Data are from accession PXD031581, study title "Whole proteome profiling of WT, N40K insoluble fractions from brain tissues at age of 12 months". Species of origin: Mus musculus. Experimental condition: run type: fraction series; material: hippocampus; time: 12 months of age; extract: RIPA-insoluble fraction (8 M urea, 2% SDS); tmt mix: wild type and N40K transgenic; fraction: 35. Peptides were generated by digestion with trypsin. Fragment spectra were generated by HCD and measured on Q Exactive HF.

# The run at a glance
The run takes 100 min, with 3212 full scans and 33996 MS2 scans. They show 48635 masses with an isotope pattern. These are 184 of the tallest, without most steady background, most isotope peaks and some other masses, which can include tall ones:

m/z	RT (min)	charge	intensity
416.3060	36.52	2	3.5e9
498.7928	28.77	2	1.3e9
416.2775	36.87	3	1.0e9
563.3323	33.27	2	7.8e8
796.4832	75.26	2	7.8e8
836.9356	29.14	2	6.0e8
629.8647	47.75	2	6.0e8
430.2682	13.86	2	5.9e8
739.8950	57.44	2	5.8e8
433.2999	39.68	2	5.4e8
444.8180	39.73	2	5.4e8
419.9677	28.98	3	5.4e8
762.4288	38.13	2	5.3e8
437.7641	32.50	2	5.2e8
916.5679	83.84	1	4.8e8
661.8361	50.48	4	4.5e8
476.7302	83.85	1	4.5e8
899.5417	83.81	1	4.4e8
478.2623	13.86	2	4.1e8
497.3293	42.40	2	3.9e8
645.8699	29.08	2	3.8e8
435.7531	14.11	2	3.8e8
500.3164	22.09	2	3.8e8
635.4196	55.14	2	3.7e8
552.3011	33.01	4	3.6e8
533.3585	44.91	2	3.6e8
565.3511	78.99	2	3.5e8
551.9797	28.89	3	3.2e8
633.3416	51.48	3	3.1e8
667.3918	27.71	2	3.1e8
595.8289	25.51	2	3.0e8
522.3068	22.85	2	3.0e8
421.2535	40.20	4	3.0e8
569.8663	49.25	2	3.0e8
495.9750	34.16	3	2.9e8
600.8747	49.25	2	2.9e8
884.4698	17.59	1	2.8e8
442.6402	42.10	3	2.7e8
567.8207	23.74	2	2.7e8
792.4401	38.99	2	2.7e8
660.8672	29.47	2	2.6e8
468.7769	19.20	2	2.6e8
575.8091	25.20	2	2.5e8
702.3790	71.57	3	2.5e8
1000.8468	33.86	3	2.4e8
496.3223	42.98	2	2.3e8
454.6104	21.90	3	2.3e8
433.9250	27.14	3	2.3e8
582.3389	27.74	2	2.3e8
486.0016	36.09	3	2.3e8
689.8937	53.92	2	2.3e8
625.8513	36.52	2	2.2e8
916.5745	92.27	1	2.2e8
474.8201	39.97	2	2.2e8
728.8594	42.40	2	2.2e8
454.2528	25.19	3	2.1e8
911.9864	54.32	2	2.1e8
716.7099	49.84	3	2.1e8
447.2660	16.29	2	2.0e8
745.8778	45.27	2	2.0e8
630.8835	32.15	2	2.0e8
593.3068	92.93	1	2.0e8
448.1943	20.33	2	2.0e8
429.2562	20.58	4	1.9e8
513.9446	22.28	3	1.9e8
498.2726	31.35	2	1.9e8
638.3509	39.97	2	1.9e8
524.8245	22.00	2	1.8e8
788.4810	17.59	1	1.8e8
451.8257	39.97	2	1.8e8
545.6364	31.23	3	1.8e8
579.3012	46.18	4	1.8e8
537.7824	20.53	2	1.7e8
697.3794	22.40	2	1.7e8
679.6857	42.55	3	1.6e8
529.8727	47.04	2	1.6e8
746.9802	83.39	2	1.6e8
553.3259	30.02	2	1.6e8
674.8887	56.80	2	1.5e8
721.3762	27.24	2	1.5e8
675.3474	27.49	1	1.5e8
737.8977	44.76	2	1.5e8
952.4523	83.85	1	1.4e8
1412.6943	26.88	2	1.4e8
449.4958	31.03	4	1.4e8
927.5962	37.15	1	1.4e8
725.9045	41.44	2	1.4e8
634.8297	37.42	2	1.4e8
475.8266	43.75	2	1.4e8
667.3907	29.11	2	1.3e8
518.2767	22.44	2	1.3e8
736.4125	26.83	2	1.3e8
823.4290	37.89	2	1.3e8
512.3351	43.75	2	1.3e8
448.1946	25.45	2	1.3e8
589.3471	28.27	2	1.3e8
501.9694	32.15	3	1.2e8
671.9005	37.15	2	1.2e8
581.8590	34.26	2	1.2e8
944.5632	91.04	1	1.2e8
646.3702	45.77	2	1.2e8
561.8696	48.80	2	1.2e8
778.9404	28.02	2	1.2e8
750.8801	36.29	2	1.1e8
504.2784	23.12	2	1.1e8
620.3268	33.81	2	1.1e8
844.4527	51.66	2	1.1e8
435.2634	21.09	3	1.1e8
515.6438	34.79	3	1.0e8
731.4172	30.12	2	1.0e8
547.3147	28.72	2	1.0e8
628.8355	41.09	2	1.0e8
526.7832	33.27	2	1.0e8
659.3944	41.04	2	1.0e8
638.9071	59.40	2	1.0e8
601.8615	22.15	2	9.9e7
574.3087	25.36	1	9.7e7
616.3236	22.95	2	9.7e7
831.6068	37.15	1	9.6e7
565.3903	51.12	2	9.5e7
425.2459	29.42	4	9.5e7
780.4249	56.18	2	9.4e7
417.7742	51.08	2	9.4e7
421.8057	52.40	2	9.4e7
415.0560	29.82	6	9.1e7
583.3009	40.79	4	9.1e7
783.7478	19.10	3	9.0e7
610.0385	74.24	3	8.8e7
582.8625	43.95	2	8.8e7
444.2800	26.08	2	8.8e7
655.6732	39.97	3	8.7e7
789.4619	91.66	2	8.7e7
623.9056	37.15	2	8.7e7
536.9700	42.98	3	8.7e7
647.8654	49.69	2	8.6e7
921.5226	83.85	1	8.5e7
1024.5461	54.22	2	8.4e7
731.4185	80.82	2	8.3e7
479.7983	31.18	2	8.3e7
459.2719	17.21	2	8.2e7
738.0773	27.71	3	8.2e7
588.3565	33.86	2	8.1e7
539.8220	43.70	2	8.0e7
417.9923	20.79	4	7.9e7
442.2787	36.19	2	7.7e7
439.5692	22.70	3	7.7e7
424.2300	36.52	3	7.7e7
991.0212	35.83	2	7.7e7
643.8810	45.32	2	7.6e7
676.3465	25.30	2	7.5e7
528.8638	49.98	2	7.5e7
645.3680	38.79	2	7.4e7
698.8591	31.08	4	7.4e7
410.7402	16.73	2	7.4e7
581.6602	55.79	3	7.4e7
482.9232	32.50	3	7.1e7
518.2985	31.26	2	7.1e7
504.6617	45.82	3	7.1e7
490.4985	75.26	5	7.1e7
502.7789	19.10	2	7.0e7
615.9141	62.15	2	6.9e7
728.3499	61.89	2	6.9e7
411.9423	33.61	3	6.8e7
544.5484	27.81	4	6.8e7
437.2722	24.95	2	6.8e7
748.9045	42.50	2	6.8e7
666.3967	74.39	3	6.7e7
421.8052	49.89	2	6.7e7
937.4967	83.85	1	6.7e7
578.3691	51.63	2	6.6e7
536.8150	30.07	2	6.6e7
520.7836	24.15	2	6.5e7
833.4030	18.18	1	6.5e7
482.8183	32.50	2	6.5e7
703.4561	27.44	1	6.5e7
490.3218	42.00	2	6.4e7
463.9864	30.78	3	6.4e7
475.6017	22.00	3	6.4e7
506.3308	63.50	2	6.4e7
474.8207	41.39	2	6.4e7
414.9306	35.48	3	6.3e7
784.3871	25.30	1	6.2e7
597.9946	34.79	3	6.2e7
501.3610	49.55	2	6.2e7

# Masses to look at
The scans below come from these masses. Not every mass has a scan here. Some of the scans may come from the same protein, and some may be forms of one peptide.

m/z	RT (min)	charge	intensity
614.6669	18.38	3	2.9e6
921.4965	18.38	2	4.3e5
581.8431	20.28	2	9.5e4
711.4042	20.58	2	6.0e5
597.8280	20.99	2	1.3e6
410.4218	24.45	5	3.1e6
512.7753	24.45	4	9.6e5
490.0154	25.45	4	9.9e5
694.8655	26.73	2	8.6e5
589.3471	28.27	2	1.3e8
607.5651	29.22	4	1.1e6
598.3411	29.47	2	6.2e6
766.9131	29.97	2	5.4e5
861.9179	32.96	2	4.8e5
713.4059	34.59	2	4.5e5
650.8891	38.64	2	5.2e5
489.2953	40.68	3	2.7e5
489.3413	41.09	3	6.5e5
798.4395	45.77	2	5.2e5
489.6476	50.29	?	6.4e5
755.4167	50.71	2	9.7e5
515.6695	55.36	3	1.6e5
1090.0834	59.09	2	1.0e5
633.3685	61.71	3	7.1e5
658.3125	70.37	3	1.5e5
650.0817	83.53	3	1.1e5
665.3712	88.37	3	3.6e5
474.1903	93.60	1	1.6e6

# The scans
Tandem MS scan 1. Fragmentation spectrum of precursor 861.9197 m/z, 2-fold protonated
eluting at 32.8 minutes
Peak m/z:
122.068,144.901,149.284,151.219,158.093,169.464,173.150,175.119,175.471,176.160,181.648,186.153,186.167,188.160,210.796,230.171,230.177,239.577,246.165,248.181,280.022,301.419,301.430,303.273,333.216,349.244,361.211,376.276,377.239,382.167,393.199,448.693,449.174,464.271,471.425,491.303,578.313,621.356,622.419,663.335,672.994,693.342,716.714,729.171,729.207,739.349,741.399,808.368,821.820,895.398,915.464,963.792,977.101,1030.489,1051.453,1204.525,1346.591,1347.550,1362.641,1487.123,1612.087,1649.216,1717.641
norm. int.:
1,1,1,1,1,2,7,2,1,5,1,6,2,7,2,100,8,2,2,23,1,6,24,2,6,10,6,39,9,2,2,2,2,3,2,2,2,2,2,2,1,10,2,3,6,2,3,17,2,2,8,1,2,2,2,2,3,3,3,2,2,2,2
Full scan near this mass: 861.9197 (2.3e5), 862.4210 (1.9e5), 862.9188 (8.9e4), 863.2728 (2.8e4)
Annotation: intact tag 230.17, y1 376.28, b5 808.37, b4 693.34, a1 349.24, b1 377.24, y6 915.46, y10 1346.59, b10 1347.55, y4 741.40, b2 464.27, y7 1030.49, b8-H2O 1051.45, y2 491.30, b6 895.40, b3 578.31
Sequence: [+229.1629]-FSNDDSSSYDK[+229.1629], probability 99%
Source protein: Ral GTPase-activating protein subunit beta (Ralgapb, Q8BQZ4)

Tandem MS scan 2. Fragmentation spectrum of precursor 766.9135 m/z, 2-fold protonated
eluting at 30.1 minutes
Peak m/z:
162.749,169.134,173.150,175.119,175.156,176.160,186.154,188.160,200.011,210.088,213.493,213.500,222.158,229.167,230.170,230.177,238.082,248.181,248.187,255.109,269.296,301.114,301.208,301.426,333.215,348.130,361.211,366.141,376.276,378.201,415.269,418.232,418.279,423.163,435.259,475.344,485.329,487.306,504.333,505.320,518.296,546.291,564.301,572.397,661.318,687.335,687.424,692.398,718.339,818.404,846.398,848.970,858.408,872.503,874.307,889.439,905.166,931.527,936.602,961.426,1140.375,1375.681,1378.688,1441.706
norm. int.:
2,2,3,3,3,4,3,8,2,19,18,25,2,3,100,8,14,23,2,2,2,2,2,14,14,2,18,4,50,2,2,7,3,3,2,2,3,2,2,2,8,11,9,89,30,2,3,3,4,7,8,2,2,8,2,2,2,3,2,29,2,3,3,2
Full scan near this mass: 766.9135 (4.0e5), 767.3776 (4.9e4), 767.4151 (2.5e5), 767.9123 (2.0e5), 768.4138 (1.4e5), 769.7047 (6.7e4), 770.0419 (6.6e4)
Annotation: intact tag 230.17, y3 572.40, y1 376.28, b4 661.32, b7 961.43, b1 361.21, a1 333.22, b3 546.29, y6 872.50, b6 846.40, a3 518.30, b2 418.23, a6 818.40, b5 718.34, y4 687.42, int GQN[+0.9840] 301.11, y2 475.34
Sequence: [+229.1629]-MGQN[+0.9840]GQDPVK[+229.1629], probability 99%
Source protein: Protein piccolo (Pclo, Q9QYX7)

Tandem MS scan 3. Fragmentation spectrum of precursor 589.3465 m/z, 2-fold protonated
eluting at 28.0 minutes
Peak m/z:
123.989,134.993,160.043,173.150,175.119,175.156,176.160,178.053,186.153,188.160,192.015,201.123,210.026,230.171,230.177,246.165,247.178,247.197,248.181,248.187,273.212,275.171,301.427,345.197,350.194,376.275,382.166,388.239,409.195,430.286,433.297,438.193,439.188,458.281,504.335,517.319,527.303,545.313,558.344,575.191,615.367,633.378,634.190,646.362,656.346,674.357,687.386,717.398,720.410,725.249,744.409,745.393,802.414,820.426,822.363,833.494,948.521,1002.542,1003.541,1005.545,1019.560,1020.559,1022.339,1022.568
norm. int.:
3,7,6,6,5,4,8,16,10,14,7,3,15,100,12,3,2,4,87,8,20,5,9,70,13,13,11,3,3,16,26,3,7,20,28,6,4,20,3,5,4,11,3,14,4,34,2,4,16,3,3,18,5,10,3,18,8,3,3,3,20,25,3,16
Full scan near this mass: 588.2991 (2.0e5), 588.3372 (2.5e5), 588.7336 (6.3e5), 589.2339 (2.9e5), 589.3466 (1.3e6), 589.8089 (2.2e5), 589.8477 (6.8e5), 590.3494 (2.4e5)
Annotation: intact tag 230.17, b1 345.20, b4 674.36, y3 504.34, y2 433.30, b3 545.31, b2 458.28, y6 833.49, b5 745.39, y5 720.41, a2 430.29, a4 646.36, y1 376.28, y4 633.38, a3 517.32, b6 802.41, b3-H2O 527.30, b4-H2O 656.35, a5 717.40, y4-H2O 615.37
Sequence: [+229.1629]-DLSEAGK[+229.1629], probability 99%
Source protein: IQ motif and SEC7 domain-containing protein 1 (Iqsec1, Q8R0S2)

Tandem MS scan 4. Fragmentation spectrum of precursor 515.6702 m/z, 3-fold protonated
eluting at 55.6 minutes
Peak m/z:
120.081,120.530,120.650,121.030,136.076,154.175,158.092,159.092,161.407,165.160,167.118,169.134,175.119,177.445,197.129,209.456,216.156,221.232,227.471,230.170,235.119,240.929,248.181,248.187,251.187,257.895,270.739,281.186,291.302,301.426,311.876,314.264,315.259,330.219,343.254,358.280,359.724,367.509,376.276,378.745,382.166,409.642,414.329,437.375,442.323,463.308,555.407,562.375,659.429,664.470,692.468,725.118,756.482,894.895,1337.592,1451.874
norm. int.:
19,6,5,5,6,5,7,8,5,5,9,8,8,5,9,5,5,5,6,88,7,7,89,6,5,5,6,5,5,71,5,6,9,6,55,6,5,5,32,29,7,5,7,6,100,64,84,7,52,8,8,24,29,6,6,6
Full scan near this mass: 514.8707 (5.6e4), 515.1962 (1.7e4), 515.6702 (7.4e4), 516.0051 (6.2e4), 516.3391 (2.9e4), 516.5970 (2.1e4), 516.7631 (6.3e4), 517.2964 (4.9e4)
Annotation: b2 442.32, intact tag 230.17, b3 555.41, y2 463.31, b1 343.25, y4 659.43, y1 376.28, y5 756.48, y5^2 378.75, int PV 197.13, a1 315.26, int PV-CO 169.13, b4 692.47, a4 664.47, int HP 235.12, y3 562.38, a2 414.33, y4^2 330.22
Sequence: [+229.1629]-LVLHPPPVSK[+229.1629], probability 99%
Source protein: E3 ubiquitin-protein ligase DTX4 (Dtx4, Q6PDK8)

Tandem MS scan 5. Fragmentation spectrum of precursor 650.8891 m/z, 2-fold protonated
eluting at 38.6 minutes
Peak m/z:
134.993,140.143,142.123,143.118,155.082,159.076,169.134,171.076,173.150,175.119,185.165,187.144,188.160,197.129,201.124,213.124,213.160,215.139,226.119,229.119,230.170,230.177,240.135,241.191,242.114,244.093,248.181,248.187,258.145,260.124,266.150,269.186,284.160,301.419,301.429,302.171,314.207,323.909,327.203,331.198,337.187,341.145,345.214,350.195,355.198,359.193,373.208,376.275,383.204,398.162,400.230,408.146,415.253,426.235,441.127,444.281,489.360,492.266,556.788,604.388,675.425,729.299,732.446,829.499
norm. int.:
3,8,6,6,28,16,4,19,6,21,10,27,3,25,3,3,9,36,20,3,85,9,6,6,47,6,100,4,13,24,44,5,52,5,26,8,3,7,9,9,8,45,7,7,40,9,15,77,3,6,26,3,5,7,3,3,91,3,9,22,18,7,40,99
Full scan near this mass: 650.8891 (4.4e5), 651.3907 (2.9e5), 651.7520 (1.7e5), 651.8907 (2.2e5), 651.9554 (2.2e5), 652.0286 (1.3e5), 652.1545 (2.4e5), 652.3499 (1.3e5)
Annotation: y6 829.50, y2 489.36, intact tag 230.17, y1 376.28, b3-H2O 284.16, int TSA-H2O 242.11, int PGAD 341.15, y5 732.45, b4-H2O 355.20, b2 215.14, int PG 155.08, a2 187.14, b2-H2O 197.13, int TSA 260.12, y3 604.39, int PGA 226.12, y4 675.43, int SA 159.08, b4 373.21, int SAV 258.15, int TSAV 359.19, b3 302.17, a4 345.21, int GAD 244.09, int SAV-H2O 240.14, y6^2 415.25, int DI 229.12, int DI-CO 201.12
Sequence: LTSAVPGADIK[+229.1629], probability 99%
Source protein: IQ motif and SEC7 domain-containing protein 1 (Iqsec1, Q8R0S2)

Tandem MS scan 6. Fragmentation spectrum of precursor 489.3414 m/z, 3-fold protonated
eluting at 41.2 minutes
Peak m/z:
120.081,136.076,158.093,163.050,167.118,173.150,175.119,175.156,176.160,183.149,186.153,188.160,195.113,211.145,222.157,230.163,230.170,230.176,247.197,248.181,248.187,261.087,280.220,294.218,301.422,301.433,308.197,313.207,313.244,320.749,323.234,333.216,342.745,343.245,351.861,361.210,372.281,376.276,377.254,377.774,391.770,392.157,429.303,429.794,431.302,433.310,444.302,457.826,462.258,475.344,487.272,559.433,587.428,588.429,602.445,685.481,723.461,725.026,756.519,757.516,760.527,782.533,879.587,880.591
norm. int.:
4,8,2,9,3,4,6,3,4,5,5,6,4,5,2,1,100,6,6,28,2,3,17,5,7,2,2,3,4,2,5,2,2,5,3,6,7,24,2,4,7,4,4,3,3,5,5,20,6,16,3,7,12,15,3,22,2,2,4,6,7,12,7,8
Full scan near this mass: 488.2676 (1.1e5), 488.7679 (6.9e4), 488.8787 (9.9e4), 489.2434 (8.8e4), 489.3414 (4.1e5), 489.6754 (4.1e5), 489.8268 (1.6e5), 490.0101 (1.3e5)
Annotation: intact tag 230.17, y1 376.28, y4 685.48, y2 475.34, y3 588.43, b1 587.43, y5 782.53, y5^2 391.77, a1 559.43, y6 879.59, b1^2 294.22, y4^2 343.25, int PPL 308.20, b2^2 342.75
Sequence: [+229.1629]-K[+229.1629]PPPLVK[+229.1629], probability 99%
Source protein: Protein piccolo (Pclo, Q9QYX7)

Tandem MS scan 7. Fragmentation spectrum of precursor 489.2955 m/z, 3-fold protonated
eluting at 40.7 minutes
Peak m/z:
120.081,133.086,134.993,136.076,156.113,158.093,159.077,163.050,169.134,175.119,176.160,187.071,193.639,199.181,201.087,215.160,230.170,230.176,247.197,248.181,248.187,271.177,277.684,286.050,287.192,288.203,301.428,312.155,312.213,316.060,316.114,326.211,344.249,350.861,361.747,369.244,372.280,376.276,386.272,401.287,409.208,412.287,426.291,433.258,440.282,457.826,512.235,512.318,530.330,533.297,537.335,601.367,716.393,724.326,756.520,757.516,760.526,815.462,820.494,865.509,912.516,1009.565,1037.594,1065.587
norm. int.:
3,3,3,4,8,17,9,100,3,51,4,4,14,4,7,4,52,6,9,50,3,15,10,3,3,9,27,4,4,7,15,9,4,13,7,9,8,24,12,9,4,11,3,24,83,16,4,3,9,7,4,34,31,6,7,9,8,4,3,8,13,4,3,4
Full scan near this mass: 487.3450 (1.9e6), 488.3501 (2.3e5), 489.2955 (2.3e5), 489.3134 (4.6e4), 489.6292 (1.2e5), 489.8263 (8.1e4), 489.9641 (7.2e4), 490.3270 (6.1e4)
Annotation: b2-NH3 440.28, intact tag 230.17, y1 175.12, y5 601.37, y6 716.39, b6^2 433.26, y1-NH3 158.09, int DAE 316.11, y2-NH3 271.18, b1^2 193.64, y8 912.52, b1 386.27, b3^2 277.68, int DA-CO 159.08, y3 401.29, b4^2 326.21, y4 530.33, y2 288.20, b6 865.51, b8^2 533.30, int AE 201.09, int PVDAE 512.24, int PPVD 409.21, y7 815.46, int PVD 312.16, b3-NH3 537.34, y9 1009.57, b8 1065.59, int DA 187.07, a8 1037.59, y4-H2O 512.32
Sequence: [+229.1629]-RAPPVDAEILR, probability 99%
Source protein: PAN2-PAN3 deadenylation complex catalytic subunit Pan2 (Pan2, Q8BGF7)

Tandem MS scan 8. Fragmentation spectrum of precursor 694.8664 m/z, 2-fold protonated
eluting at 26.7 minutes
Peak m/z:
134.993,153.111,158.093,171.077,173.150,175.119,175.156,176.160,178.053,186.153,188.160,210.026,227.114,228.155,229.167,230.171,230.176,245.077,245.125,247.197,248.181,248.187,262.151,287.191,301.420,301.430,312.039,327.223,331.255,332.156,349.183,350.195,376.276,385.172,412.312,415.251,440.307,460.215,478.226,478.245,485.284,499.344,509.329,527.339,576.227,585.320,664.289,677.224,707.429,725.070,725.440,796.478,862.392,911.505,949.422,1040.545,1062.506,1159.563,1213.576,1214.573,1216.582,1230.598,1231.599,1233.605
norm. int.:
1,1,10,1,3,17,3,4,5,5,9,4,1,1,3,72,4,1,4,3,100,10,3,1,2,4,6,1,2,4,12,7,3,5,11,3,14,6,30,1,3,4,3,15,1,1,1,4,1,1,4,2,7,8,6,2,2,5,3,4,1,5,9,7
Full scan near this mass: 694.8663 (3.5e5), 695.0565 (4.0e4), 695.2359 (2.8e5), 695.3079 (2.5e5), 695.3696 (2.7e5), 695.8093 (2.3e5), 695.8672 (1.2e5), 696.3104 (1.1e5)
Annotation: intact tag 230.17, y4 478.23, y1 175.12, b3 527.34, b2 440.31, y3 349.18, a2 412.31, y1-NH3 158.09, b7 911.51, y8 862.39, y9 949.42, y4-H2O 460.22, int PTAD 385.17, y2-NH3 245.13, a3 499.34, y3-NH3 332.16, b5 725.44, b3-H2O 509.33, y2 262.15, b6 796.48, y10 1062.51, b8 1040.55, b5-H2O 707.43, y6 664.29, y5-NH3 576.23, b1 327.22
Sequence: [+229.1629]-PLSPTADESSR, probability 99%
Source protein: Protein piccolo (Pclo, Q9QYX7)

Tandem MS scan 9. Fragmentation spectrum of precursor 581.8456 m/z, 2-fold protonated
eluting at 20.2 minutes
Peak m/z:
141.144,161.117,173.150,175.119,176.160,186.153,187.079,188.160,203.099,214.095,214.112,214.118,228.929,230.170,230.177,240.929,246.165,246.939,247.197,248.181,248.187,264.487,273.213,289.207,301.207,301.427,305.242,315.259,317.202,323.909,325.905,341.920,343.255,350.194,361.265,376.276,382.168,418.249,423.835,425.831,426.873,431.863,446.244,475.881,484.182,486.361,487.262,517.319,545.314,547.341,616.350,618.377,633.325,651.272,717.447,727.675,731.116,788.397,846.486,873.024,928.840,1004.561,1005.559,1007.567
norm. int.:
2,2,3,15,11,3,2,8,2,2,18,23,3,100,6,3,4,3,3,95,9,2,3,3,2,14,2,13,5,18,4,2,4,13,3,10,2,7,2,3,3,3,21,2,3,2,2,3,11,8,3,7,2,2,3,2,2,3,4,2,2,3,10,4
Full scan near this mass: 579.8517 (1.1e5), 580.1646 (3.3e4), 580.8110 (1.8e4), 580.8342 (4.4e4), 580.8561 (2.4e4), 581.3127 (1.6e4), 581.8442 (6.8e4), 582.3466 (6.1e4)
Annotation: intact tag 230.17, b2 446.24, b3 545.31, y1 376.28, y3 547.34, y4 618.38, a2 418.25, b1 317.20, y6 846.49, b4 616.35, a1 289.21, y5 717.45, a3 517.32
Sequence: [+229.1629]-SEVAGNK[+229.1629], probability 98%
Source protein: A-kinase anchor protein SPHKAP (Sphkap, Q6NSW3)

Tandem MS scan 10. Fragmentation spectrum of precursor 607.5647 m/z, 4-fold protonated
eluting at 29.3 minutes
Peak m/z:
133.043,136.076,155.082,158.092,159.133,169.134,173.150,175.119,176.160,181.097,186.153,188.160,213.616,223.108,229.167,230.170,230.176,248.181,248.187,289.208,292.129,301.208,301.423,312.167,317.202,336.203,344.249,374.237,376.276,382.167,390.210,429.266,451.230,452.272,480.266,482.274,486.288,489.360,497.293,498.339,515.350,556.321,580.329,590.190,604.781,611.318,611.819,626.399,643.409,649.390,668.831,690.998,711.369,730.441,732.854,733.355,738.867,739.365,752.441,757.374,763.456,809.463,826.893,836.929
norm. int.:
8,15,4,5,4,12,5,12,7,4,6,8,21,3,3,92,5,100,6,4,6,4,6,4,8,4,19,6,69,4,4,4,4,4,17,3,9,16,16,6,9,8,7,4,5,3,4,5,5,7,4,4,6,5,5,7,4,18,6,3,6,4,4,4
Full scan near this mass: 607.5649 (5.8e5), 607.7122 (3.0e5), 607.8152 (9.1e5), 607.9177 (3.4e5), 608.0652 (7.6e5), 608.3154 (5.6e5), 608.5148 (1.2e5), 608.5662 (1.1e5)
Annotation: intact tag 230.17, y1 376.28, b4 739.37, b2 480.27, imm. Y 136.08, y2-NH3 515.35, b1 317.20, a3 580.33, b10^2 13C 733.36, a4 711.37, y4^2 374.24, b10^2 732.85, y4-NH3 730.44, y3-NH3 643.41, a2 452.27, y8^2 13C 611.82, y9^2 668.83, a1 289.21, y8^2 611.32, y6^2 482.27
Sequence: [+229.1629]-SYQMPVRDEESESQRK[+229.1629], probability 99%
Source protein: Protein phosphatase 1 regulatory subunit 12C (Ppp1r12c, Q3UMT1)

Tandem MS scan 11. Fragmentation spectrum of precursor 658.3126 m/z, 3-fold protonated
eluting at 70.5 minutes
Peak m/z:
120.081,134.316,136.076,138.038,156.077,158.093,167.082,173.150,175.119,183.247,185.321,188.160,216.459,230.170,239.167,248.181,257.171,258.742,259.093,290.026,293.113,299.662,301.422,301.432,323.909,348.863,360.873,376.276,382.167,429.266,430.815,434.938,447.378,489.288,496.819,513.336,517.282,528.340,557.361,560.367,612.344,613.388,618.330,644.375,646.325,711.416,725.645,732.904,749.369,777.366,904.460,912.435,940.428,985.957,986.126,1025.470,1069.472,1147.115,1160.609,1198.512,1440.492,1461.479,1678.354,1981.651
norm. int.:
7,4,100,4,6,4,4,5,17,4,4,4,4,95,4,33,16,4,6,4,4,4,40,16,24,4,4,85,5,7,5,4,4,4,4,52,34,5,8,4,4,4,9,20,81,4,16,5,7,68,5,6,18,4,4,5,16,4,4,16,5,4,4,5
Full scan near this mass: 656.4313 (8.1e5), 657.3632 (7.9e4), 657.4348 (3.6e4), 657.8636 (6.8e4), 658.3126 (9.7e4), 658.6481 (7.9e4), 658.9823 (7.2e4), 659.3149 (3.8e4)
Annotation: imm. Y 136.08, intact tag 230.17, y1 376.28, b4 646.33, b5 777.37, y2 513.34, b3 517.28, y3 644.38, b6 940.43, y2^2 257.17, b7 1069.47, b8 1198.51, a4 618.33, a5 749.37, a6 912.44, int EE 259.09, y5 904.46, a3 489.29, int YE 293.11
Sequence: [+229.1629]-SAEEMYEEMMHK[+229.1629], probability 99%
Source protein: Protein piccolo (Pclo, Q9QYX7)

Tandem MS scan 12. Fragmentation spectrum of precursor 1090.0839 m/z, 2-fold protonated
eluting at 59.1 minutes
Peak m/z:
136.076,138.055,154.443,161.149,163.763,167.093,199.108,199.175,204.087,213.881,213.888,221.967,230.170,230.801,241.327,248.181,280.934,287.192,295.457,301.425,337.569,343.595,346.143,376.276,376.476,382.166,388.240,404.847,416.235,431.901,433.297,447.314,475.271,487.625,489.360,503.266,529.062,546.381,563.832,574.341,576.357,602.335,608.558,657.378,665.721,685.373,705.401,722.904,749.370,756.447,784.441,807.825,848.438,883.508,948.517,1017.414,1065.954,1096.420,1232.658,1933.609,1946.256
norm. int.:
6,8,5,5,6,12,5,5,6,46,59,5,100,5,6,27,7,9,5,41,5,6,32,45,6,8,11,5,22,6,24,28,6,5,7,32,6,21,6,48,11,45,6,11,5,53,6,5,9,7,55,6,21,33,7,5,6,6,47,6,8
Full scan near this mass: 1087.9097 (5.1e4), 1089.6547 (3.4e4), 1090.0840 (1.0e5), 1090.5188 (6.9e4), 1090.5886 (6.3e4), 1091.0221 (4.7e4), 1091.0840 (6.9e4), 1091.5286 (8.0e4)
Annotation: intact tag 230.17, b6-CH4SO 784.44, b5-CH4SO 685.37, a4 574.34, y9 1232.66, y1 376.28, b4 602.34, b7-CH4SO 883.51, b3 503.27, y2 447.31, b2 416.24, b6 848.44, y3 576.36, a2 388.24, b5 749.37, b1 287.19, a3 475.27, y4 705.40
Sequence: [+229.1629]-GESVM[+15.9949]VVPTLSEEEAK[+229.1629], probability 99%
Source protein: Peroxiredoxin-6 (Prdx6, O08709)

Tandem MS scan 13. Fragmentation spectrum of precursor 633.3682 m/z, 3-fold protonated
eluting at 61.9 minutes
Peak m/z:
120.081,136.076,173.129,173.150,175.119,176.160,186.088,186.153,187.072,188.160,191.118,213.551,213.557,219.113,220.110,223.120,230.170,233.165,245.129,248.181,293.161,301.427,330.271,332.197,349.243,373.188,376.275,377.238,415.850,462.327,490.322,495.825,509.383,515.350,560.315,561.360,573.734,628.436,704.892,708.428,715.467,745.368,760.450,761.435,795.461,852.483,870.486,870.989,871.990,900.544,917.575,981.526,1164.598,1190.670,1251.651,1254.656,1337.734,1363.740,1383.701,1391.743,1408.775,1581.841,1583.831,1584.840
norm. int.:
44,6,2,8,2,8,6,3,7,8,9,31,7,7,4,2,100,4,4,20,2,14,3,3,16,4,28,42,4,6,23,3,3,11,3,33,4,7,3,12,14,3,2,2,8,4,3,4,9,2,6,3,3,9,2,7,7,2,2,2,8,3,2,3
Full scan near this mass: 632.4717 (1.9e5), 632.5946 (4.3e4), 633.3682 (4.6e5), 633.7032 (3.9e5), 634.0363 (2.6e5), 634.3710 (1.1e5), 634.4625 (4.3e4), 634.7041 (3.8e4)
Annotation: intact tag 230.17, imm. F 120.08, b1 377.24, b3 561.36, y1 376.28, b2 490.32, a1 349.24, y4-NH3 715.47, b4 708.43, y2-NH3 515.35, int AF-CO 191.12, y9 1190.67, b5 795.46, y11 1408.78, int AF 219.11, y3-NH3 628.44, y10 1337.73, int GE 187.07, y6 917.58, int GQ 186.09, a2 462.33, b6 852.48, y11^2 704.89, b7 981.53, int IAF 332.20, y11-NH3 1391.74, y6-NH3 900.54, y12^2 761.44
Sequence: [+229.1629]-FIAFSGEGQSLRK[+229.1629], probability 99%
Source protein: Ubiquitin recognition factor in ER-associated degradation protein 1 (Ufd1, P70362)

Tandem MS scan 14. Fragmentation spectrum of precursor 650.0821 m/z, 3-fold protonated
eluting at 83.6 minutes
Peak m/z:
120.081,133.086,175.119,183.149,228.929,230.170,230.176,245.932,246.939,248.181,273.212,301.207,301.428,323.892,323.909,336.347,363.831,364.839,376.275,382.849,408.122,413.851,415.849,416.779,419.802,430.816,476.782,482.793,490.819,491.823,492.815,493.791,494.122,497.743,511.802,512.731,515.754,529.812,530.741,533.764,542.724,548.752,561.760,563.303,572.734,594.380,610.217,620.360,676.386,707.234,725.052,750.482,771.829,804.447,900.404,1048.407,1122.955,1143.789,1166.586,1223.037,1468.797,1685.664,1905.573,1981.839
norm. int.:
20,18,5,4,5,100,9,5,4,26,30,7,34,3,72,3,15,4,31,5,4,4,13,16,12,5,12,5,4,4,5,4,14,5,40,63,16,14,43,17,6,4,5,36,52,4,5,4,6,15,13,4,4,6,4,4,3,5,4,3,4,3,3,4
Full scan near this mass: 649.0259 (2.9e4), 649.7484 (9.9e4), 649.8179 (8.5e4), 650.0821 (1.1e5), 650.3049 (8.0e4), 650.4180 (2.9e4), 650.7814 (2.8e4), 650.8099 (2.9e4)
Annotation: intact tag 230.17, b3 563.30, y1 376.28, a1 273.21, imm. F 120.08, b1 301.21, b5 804.45, b4 676.39, y6 1143.79, y9^2 750.48
Sequence: [+229.1629]-AFDLQPISLK[+229.1629]K[+229.1629] selected as M+1, probability 80%
Source protein: Centrosomal protein of 162 kDa (Cep162, Q6ZQ06), if the peptide is right

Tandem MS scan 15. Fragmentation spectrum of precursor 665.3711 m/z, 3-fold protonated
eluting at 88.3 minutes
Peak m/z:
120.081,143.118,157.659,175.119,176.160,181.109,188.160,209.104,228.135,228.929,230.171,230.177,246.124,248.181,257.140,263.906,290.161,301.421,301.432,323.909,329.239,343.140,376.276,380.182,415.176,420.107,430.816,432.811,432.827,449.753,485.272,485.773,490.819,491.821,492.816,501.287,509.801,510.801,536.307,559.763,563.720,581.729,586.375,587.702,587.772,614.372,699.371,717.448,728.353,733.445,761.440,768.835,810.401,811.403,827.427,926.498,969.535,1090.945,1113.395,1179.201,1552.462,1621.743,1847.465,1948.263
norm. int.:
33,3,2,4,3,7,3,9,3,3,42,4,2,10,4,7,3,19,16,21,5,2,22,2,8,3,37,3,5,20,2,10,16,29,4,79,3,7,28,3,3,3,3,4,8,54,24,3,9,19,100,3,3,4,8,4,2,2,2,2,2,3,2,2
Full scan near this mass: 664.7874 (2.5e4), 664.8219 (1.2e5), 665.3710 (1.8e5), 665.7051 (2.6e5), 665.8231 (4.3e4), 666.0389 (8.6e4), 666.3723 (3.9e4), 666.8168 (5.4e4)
Annotation: b5 761.44, b3 501.29, b4 614.37, intact tag 230.17, imm. F 120.08, y2 536.31, y3 699.37, y1 376.28, b6^2 449.75, a5 733.45, int HA 209.10, y4 827.43, int HA-CO 181.11, b1 329.24, y5 926.50, int VQ 228.14, y4-NH3 810.40, a4 586.38, b7^2 485.27, b7 969.54
Sequence: [+229.1629]-VGDIFHAVVQYC[+57.0215]K[+229.1629], probability 99%
Source protein: A-kinase anchor protein SPHKAP (Sphkap, Q6NSW3)

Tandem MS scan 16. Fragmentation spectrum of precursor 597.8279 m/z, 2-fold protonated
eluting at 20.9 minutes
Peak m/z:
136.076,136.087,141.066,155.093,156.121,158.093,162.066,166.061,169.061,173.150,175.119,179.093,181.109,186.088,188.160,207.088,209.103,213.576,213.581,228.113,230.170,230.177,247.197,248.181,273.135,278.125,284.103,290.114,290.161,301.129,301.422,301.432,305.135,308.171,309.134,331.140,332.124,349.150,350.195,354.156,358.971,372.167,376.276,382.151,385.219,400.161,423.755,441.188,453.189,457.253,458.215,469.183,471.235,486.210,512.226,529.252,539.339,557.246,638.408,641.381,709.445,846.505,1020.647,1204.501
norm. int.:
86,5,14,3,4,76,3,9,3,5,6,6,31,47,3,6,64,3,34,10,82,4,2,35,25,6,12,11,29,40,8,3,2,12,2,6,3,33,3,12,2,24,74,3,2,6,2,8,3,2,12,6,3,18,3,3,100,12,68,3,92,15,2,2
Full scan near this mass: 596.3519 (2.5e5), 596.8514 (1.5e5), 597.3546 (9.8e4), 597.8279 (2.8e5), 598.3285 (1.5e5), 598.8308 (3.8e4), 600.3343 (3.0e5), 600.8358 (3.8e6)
Annotation: y2 539.34, y4 709.45, imm. Y 136.08, intact tag 230.17, a2 158.09, y1 376.28, y3 638.41, int HA 209.10, b2 186.09, int YH 301.13, b3 349.15, int HA-CO 181.11, int YH-CO 273.14, int AYH 372.17, b4 486.21, y5 846.51, a4 458.22, int HAV 308.17, b5 557.25, b3-H2O 331.14, b4-NH3 469.18, int YHAV 471.24, a5 529.25, b2-NH3 169.06, b3-NH3 332.12, y5^2 423.76
Sequence: NAYHAVYK[+229.1629], probability 99%
Source protein: Nck-associated protein 1 (Nckap1, P28660)

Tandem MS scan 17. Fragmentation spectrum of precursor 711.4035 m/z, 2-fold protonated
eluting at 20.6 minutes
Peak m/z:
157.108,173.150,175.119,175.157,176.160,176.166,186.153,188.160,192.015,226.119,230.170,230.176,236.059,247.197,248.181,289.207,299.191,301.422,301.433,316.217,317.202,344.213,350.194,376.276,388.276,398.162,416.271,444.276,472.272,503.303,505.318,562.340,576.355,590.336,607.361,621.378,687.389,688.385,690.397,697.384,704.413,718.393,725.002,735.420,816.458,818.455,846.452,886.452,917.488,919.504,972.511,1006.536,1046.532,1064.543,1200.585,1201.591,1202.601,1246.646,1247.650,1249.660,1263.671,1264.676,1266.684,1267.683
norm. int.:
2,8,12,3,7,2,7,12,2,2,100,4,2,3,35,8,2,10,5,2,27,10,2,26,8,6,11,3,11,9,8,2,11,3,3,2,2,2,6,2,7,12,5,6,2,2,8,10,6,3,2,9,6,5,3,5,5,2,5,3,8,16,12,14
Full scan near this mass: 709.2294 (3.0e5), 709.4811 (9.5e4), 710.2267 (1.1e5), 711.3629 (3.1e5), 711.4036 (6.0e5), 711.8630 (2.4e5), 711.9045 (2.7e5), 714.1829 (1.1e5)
Annotation: intact tag 230.17, b1 317.20, y1 376.28, b5 718.39, b2 416.27, y3 576.36, b3 503.30, y7 1006.54, b6 846.45, a2 388.28, y2 505.32, a1 289.21, y4 704.41, b8 1046.53, a5 690.40, b7 917.49, b4 590.34, y6 919.50, a4 562.34, a6 818.46, y4-NH3 687.39
Sequence: [+229.1629]-SVSSQQAEK[+229.1629], probability 99%
Source protein: Protein piccolo (Pclo, Q9QYX7)

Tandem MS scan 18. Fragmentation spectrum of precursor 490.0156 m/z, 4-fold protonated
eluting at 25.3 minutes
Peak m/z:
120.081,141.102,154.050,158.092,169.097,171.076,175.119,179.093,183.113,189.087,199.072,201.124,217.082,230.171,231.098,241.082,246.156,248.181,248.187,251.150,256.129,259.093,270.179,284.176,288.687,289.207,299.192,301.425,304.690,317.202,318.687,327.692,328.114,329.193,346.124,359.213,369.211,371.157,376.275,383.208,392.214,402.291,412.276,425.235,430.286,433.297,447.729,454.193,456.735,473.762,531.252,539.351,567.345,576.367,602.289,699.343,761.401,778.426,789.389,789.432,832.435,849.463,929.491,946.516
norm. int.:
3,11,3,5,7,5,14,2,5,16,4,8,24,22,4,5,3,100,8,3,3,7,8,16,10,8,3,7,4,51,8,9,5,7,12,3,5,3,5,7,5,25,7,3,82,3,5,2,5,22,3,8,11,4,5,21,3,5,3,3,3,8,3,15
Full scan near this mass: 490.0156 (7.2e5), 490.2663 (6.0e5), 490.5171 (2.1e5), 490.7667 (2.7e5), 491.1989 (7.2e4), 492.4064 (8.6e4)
Annotation: b2 430.29, b1 317.20, a2 402.29, intact tag 230.17, b3^2 284.18, y1 175.12, int SEE 346.12, b3 567.35, b4^2 327.69, b4-H2O^2 318.69, a3 539.35, a1 289.21, int TAR 329.19, b5-H2O^2 383.21, b2-H2O 412.28, b6^2 456.74, b5^2 392.21, int SEE-H2O 328.11, y1-NH3 158.09, b6-H2O^2 447.73, y2 246.16, int PAS 256.13, int PASD 371.16
Sequence: [+229.1629]-SLHSEEVPASDTARAR selected as M+2, probability 90%
Source protein: IQ motif and SEC7 domain-containing protein 1 (Iqsec1, Q8R0S2)

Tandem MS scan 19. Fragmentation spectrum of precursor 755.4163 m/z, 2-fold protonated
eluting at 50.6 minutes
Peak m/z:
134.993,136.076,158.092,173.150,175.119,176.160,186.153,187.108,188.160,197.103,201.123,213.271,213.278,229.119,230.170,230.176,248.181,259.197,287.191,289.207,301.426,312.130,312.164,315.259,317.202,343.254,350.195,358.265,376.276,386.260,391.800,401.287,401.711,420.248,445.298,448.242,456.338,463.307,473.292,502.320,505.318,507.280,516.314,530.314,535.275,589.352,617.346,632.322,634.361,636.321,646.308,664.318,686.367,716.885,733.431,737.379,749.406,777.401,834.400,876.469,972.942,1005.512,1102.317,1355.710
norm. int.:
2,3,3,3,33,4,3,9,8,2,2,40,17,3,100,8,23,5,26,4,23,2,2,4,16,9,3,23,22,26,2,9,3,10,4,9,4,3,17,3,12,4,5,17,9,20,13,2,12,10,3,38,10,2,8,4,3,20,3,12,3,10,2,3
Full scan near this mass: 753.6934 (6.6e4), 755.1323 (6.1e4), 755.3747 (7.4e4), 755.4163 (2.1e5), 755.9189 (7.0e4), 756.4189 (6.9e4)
Annotation: intact tag 230.17, b4 664.32, y1-H2O 358.27, y1 376.28, b5 777.40, b1 317.20, b6 876.47, y3 634.36, y2 505.32, a4 636.32, b7 1005.51, a2 420.25, b3 535.28, b2 448.24, y4 733.43, a3 507.28, a1 289.21, a5 749.41, b4-H2O 646.31
Sequence: [+229.1629]-SMSELVEEK[+229.1629], probability 99%
Source protein: a variant or close relative of A-kinase anchor protein SPHKAP (Sphkap, Q6NSW3)

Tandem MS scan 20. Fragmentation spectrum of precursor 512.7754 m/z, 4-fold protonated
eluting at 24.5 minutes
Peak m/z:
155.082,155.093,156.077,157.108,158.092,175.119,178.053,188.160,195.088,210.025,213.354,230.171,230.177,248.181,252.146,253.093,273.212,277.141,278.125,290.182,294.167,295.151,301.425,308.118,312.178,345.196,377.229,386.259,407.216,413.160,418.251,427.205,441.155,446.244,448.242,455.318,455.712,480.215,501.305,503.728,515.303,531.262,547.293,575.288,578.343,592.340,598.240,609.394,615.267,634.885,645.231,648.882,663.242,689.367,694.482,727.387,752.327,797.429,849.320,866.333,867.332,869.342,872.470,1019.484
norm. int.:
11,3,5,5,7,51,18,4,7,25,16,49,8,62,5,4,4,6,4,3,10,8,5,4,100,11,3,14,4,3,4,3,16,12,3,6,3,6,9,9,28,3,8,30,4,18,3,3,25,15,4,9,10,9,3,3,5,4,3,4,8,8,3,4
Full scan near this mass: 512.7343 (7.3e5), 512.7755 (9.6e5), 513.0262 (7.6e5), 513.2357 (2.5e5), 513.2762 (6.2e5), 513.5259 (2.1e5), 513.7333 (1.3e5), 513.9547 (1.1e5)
Annotation: y2 312.18, y1 175.12, intact tag 230.17, b3 575.29, b5^2 515.30, y5 615.27, b7^2 592.34, int HGMD 441.16, b2 446.24, int PG 155.08, b1 345.20, y2-H2O 294.17, b8^2 648.88, y2-NH3 295.15, a3 547.29, int HG 195.09, y1-NH3 158.09, int PK[+229.1629] 455.32, y1-H2O 157.11, y6 752.33, int DH 253.09, a2 418.25, y9 1019.48, int PK[+229.1629]PG 609.39, y3 427.21, y5-NH3 598.24
Sequence: [+229.1629]-DTEPK[+229.1629]PGLHGMDHR, probability 99%
Source protein: IQ motif and SEC7 domain-containing protein 1 (Iqsec1, Q8R0S2)

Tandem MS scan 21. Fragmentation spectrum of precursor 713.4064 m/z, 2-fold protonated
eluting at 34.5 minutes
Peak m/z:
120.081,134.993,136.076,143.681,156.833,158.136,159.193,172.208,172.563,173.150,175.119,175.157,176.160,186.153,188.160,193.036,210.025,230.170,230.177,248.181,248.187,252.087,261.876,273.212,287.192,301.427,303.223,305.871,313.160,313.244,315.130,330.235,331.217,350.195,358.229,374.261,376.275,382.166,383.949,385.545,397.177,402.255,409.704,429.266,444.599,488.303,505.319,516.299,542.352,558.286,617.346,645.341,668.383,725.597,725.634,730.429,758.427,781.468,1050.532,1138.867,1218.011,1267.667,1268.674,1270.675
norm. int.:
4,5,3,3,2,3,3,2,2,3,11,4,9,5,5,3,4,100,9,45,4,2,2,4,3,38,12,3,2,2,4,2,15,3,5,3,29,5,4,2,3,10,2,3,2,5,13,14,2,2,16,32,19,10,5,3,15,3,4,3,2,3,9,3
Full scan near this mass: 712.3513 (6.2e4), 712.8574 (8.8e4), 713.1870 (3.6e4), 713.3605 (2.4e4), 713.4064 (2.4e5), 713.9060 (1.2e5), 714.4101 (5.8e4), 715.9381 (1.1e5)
Annotation: intact tag 230.17, b4 645.34, y1 376.28, y3 668.38, a4 617.35, b1 331.22, b5 758.43, b3 516.30, y2 505.32, a1 303.22, b2 402.26, a3 488.30, b7 1050.53, int ANE 315.13, y4 781.47, imm. Y 136.08, a2 374.26, a5 730.43
Sequence: [+229.1629]-TANEIYEK[+229.1629], probability 99%
Source protein: ORC ubiquitin ligase 1 (Obi1, Q8K2Y0)

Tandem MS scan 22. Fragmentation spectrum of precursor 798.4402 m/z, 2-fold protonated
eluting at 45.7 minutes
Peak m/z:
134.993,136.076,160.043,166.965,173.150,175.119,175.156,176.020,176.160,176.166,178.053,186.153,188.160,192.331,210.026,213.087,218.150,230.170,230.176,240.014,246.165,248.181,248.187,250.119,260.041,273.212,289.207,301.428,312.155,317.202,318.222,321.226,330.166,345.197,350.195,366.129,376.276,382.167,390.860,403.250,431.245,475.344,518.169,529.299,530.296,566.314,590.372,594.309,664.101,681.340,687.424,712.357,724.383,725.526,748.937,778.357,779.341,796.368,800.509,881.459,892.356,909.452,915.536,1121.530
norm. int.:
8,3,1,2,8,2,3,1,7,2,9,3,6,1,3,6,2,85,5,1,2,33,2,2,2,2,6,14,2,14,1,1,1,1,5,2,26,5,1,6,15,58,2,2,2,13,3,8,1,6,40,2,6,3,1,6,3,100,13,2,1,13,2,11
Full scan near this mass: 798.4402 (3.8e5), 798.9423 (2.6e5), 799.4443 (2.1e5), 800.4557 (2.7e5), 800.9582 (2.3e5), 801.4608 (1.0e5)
Annotation: b5 796.37, intact tag 230.17, y2 475.34, y4 687.42, y1 376.28, b2 431.25, b1 317.20, a3 566.31, b6 909.45, y5 800.51, b8 1121.53, b3 594.31, a1 289.21, a2 403.25, b4 681.34, b5-H2O 778.36, int PD 213.09, b5-NH3 779.34, imm. Y 136.08, y3 590.37, int PDV 312.16, y6 915.54, a6 881.46, int YSD 366.13
Sequence: [+229.1629]-SNYSDIPDVK[+229.1629], probability 99%
Source protein: Volume-regulated anion channel subunit LRRC8B (Lrrc8b, Q5DU41)

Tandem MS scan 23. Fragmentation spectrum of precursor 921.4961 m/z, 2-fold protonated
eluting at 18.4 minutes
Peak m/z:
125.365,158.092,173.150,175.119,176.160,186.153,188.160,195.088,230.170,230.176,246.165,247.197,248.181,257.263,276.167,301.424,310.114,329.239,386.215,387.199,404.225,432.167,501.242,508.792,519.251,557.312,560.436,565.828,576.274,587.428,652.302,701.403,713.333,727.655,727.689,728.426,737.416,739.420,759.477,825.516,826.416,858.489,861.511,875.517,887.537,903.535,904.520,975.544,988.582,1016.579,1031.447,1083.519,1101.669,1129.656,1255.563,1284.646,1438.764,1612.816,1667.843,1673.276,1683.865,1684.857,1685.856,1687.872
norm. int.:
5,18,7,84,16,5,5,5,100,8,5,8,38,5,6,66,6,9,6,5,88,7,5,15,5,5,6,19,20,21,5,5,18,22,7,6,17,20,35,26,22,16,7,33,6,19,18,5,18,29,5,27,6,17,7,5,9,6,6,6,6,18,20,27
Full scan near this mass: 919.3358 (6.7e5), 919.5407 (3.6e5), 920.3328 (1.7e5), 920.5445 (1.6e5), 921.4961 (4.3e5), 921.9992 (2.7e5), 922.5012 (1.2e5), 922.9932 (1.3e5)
Annotation: intact tag 230.17, y3 404.23, y1 175.12, b3 759.48, b5 1016.58, y9 1083.52, y7 826.42, b1 587.43, y5 576.27, y6 713.33, y1-NH3 158.09, a5 988.58, b6 1129.66, b9 1438.76, y11 1255.56, a6 1101.67, y3-H2O 386.22, y2 276.17, int HGD 310.11, b4 887.54, y3-NH3 387.20, y4-H2O 501.24, y4 519.25
Sequence: [+229.1629]-K[+229.1629]GDQELHGDQTR, probability 99%
Source protein: Cell adhesion molecule 3 (Cadm3, Q99N28)

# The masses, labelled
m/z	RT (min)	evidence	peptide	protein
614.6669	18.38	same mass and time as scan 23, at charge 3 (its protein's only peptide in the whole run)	[+229.1629]-K[+229.1629]GDQELHGDQTR	Cadm3 (rests on one peptide)
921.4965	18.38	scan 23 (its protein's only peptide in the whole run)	[+229.1629]-K[+229.1629]GDQELHGDQTR	Cadm3 (rests on one peptide)
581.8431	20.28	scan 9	[+229.1629]-SEVAGNK[+229.1629]	Sphkap
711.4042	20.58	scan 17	[+229.1629]-SVSSQQAEK[+229.1629]	Pclo
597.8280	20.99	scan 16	NAYHAVYK[+229.1629]	Nckap1
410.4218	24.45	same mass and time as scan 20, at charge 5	[+229.1629]-DTEPK[+229.1629]PGLHGMDHR	Iqsec1
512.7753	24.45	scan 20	[+229.1629]-DTEPK[+229.1629]PGLHGMDHR	Iqsec1
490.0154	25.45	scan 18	[+229.1629]-SLHSEEVPASDTARAR selected as M+2	Iqsec1
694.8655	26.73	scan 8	[+229.1629]-PLSPTADESSR	Pclo
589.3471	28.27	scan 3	[+229.1629]-DLSEAGK[+229.1629]	Iqsec1
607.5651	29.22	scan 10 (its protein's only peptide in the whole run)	[+229.1629]-SYQMPVRDEESESQRK[+229.1629]	Ppp1r12c (rests on one peptide)
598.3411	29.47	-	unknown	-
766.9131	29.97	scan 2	[+229.1629]-MGQN[+0.9840]GQDPVK[+229.1629]	Pclo
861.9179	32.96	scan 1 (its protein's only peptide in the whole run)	[+229.1629]-FSNDDSSSYDK[+229.1629]	Ralgapb (rests on one peptide)
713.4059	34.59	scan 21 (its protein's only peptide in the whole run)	[+229.1629]-TANEIYEK[+229.1629]	Obi1 (rests on one peptide)
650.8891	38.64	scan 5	LTSAVPGADIK[+229.1629]	Iqsec1
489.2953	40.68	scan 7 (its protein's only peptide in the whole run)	[+229.1629]-RAPPVDAEILR	Pan2 (rests on one peptide)
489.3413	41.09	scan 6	[+229.1629]-K[+229.1629]PPPLVK[+229.1629]	Pclo
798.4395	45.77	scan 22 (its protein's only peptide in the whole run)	[+229.1629]-SNYSDIPDVK[+229.1629]	Lrrc8b (rests on one peptide)
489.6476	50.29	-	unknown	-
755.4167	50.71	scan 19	[+229.1629]-SMSELVEEK[+229.1629]	a variant or close relative of Sphkap
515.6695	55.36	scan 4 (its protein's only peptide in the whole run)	[+229.1629]-LVLHPPPVSK[+229.1629]	Dtx4 (rests on one peptide)
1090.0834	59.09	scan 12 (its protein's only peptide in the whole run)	[+229.1629]-GESVM[+15.9949]VVPTLSEEEAK[+229.1629]	Prdx6 (rests on one peptide)
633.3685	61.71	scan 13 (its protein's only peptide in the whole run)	[+229.1629]-FIAFSGEGQSLRK[+229.1629]	Ufd1 (rests on one peptide)
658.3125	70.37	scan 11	[+229.1629]-SAEEMYEEMMHK[+229.1629]	Pclo
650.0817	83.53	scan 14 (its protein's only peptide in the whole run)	[+229.1629]-AFDLQPISLK[+229.1629]K[+229.1629] selected as M+1 (uncertain)	Cep162, if the peptide is right (rests on one peptide)
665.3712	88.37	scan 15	[+229.1629]-VGDIFHAVVQYC[+57.0215]K[+229.1629]	Sphkap
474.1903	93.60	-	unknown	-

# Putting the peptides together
- Scans 2, 6, 8, 11 and 17: 5 peptides of Protein piccolo (Pclo, Q9QYX7). These scans cover residues 235-243, 644-650, 1848-1859, 3614-3624 and 4909-4918 of its 5068 residues.
- Scans 3, 5, 18 and 20: 4 peptides of IQ motif and SEC7 domain-containing protein 1 (Iqsec1, Q8R0S2). These scans cover residues 260-289, 825-835 and 926-932 of its 961 residues.
- Scans 9, 15 and 19: 3 peptides of A-kinase anchor protein SPHKAP (Sphkap, Q6NSW3) or of its close relatives.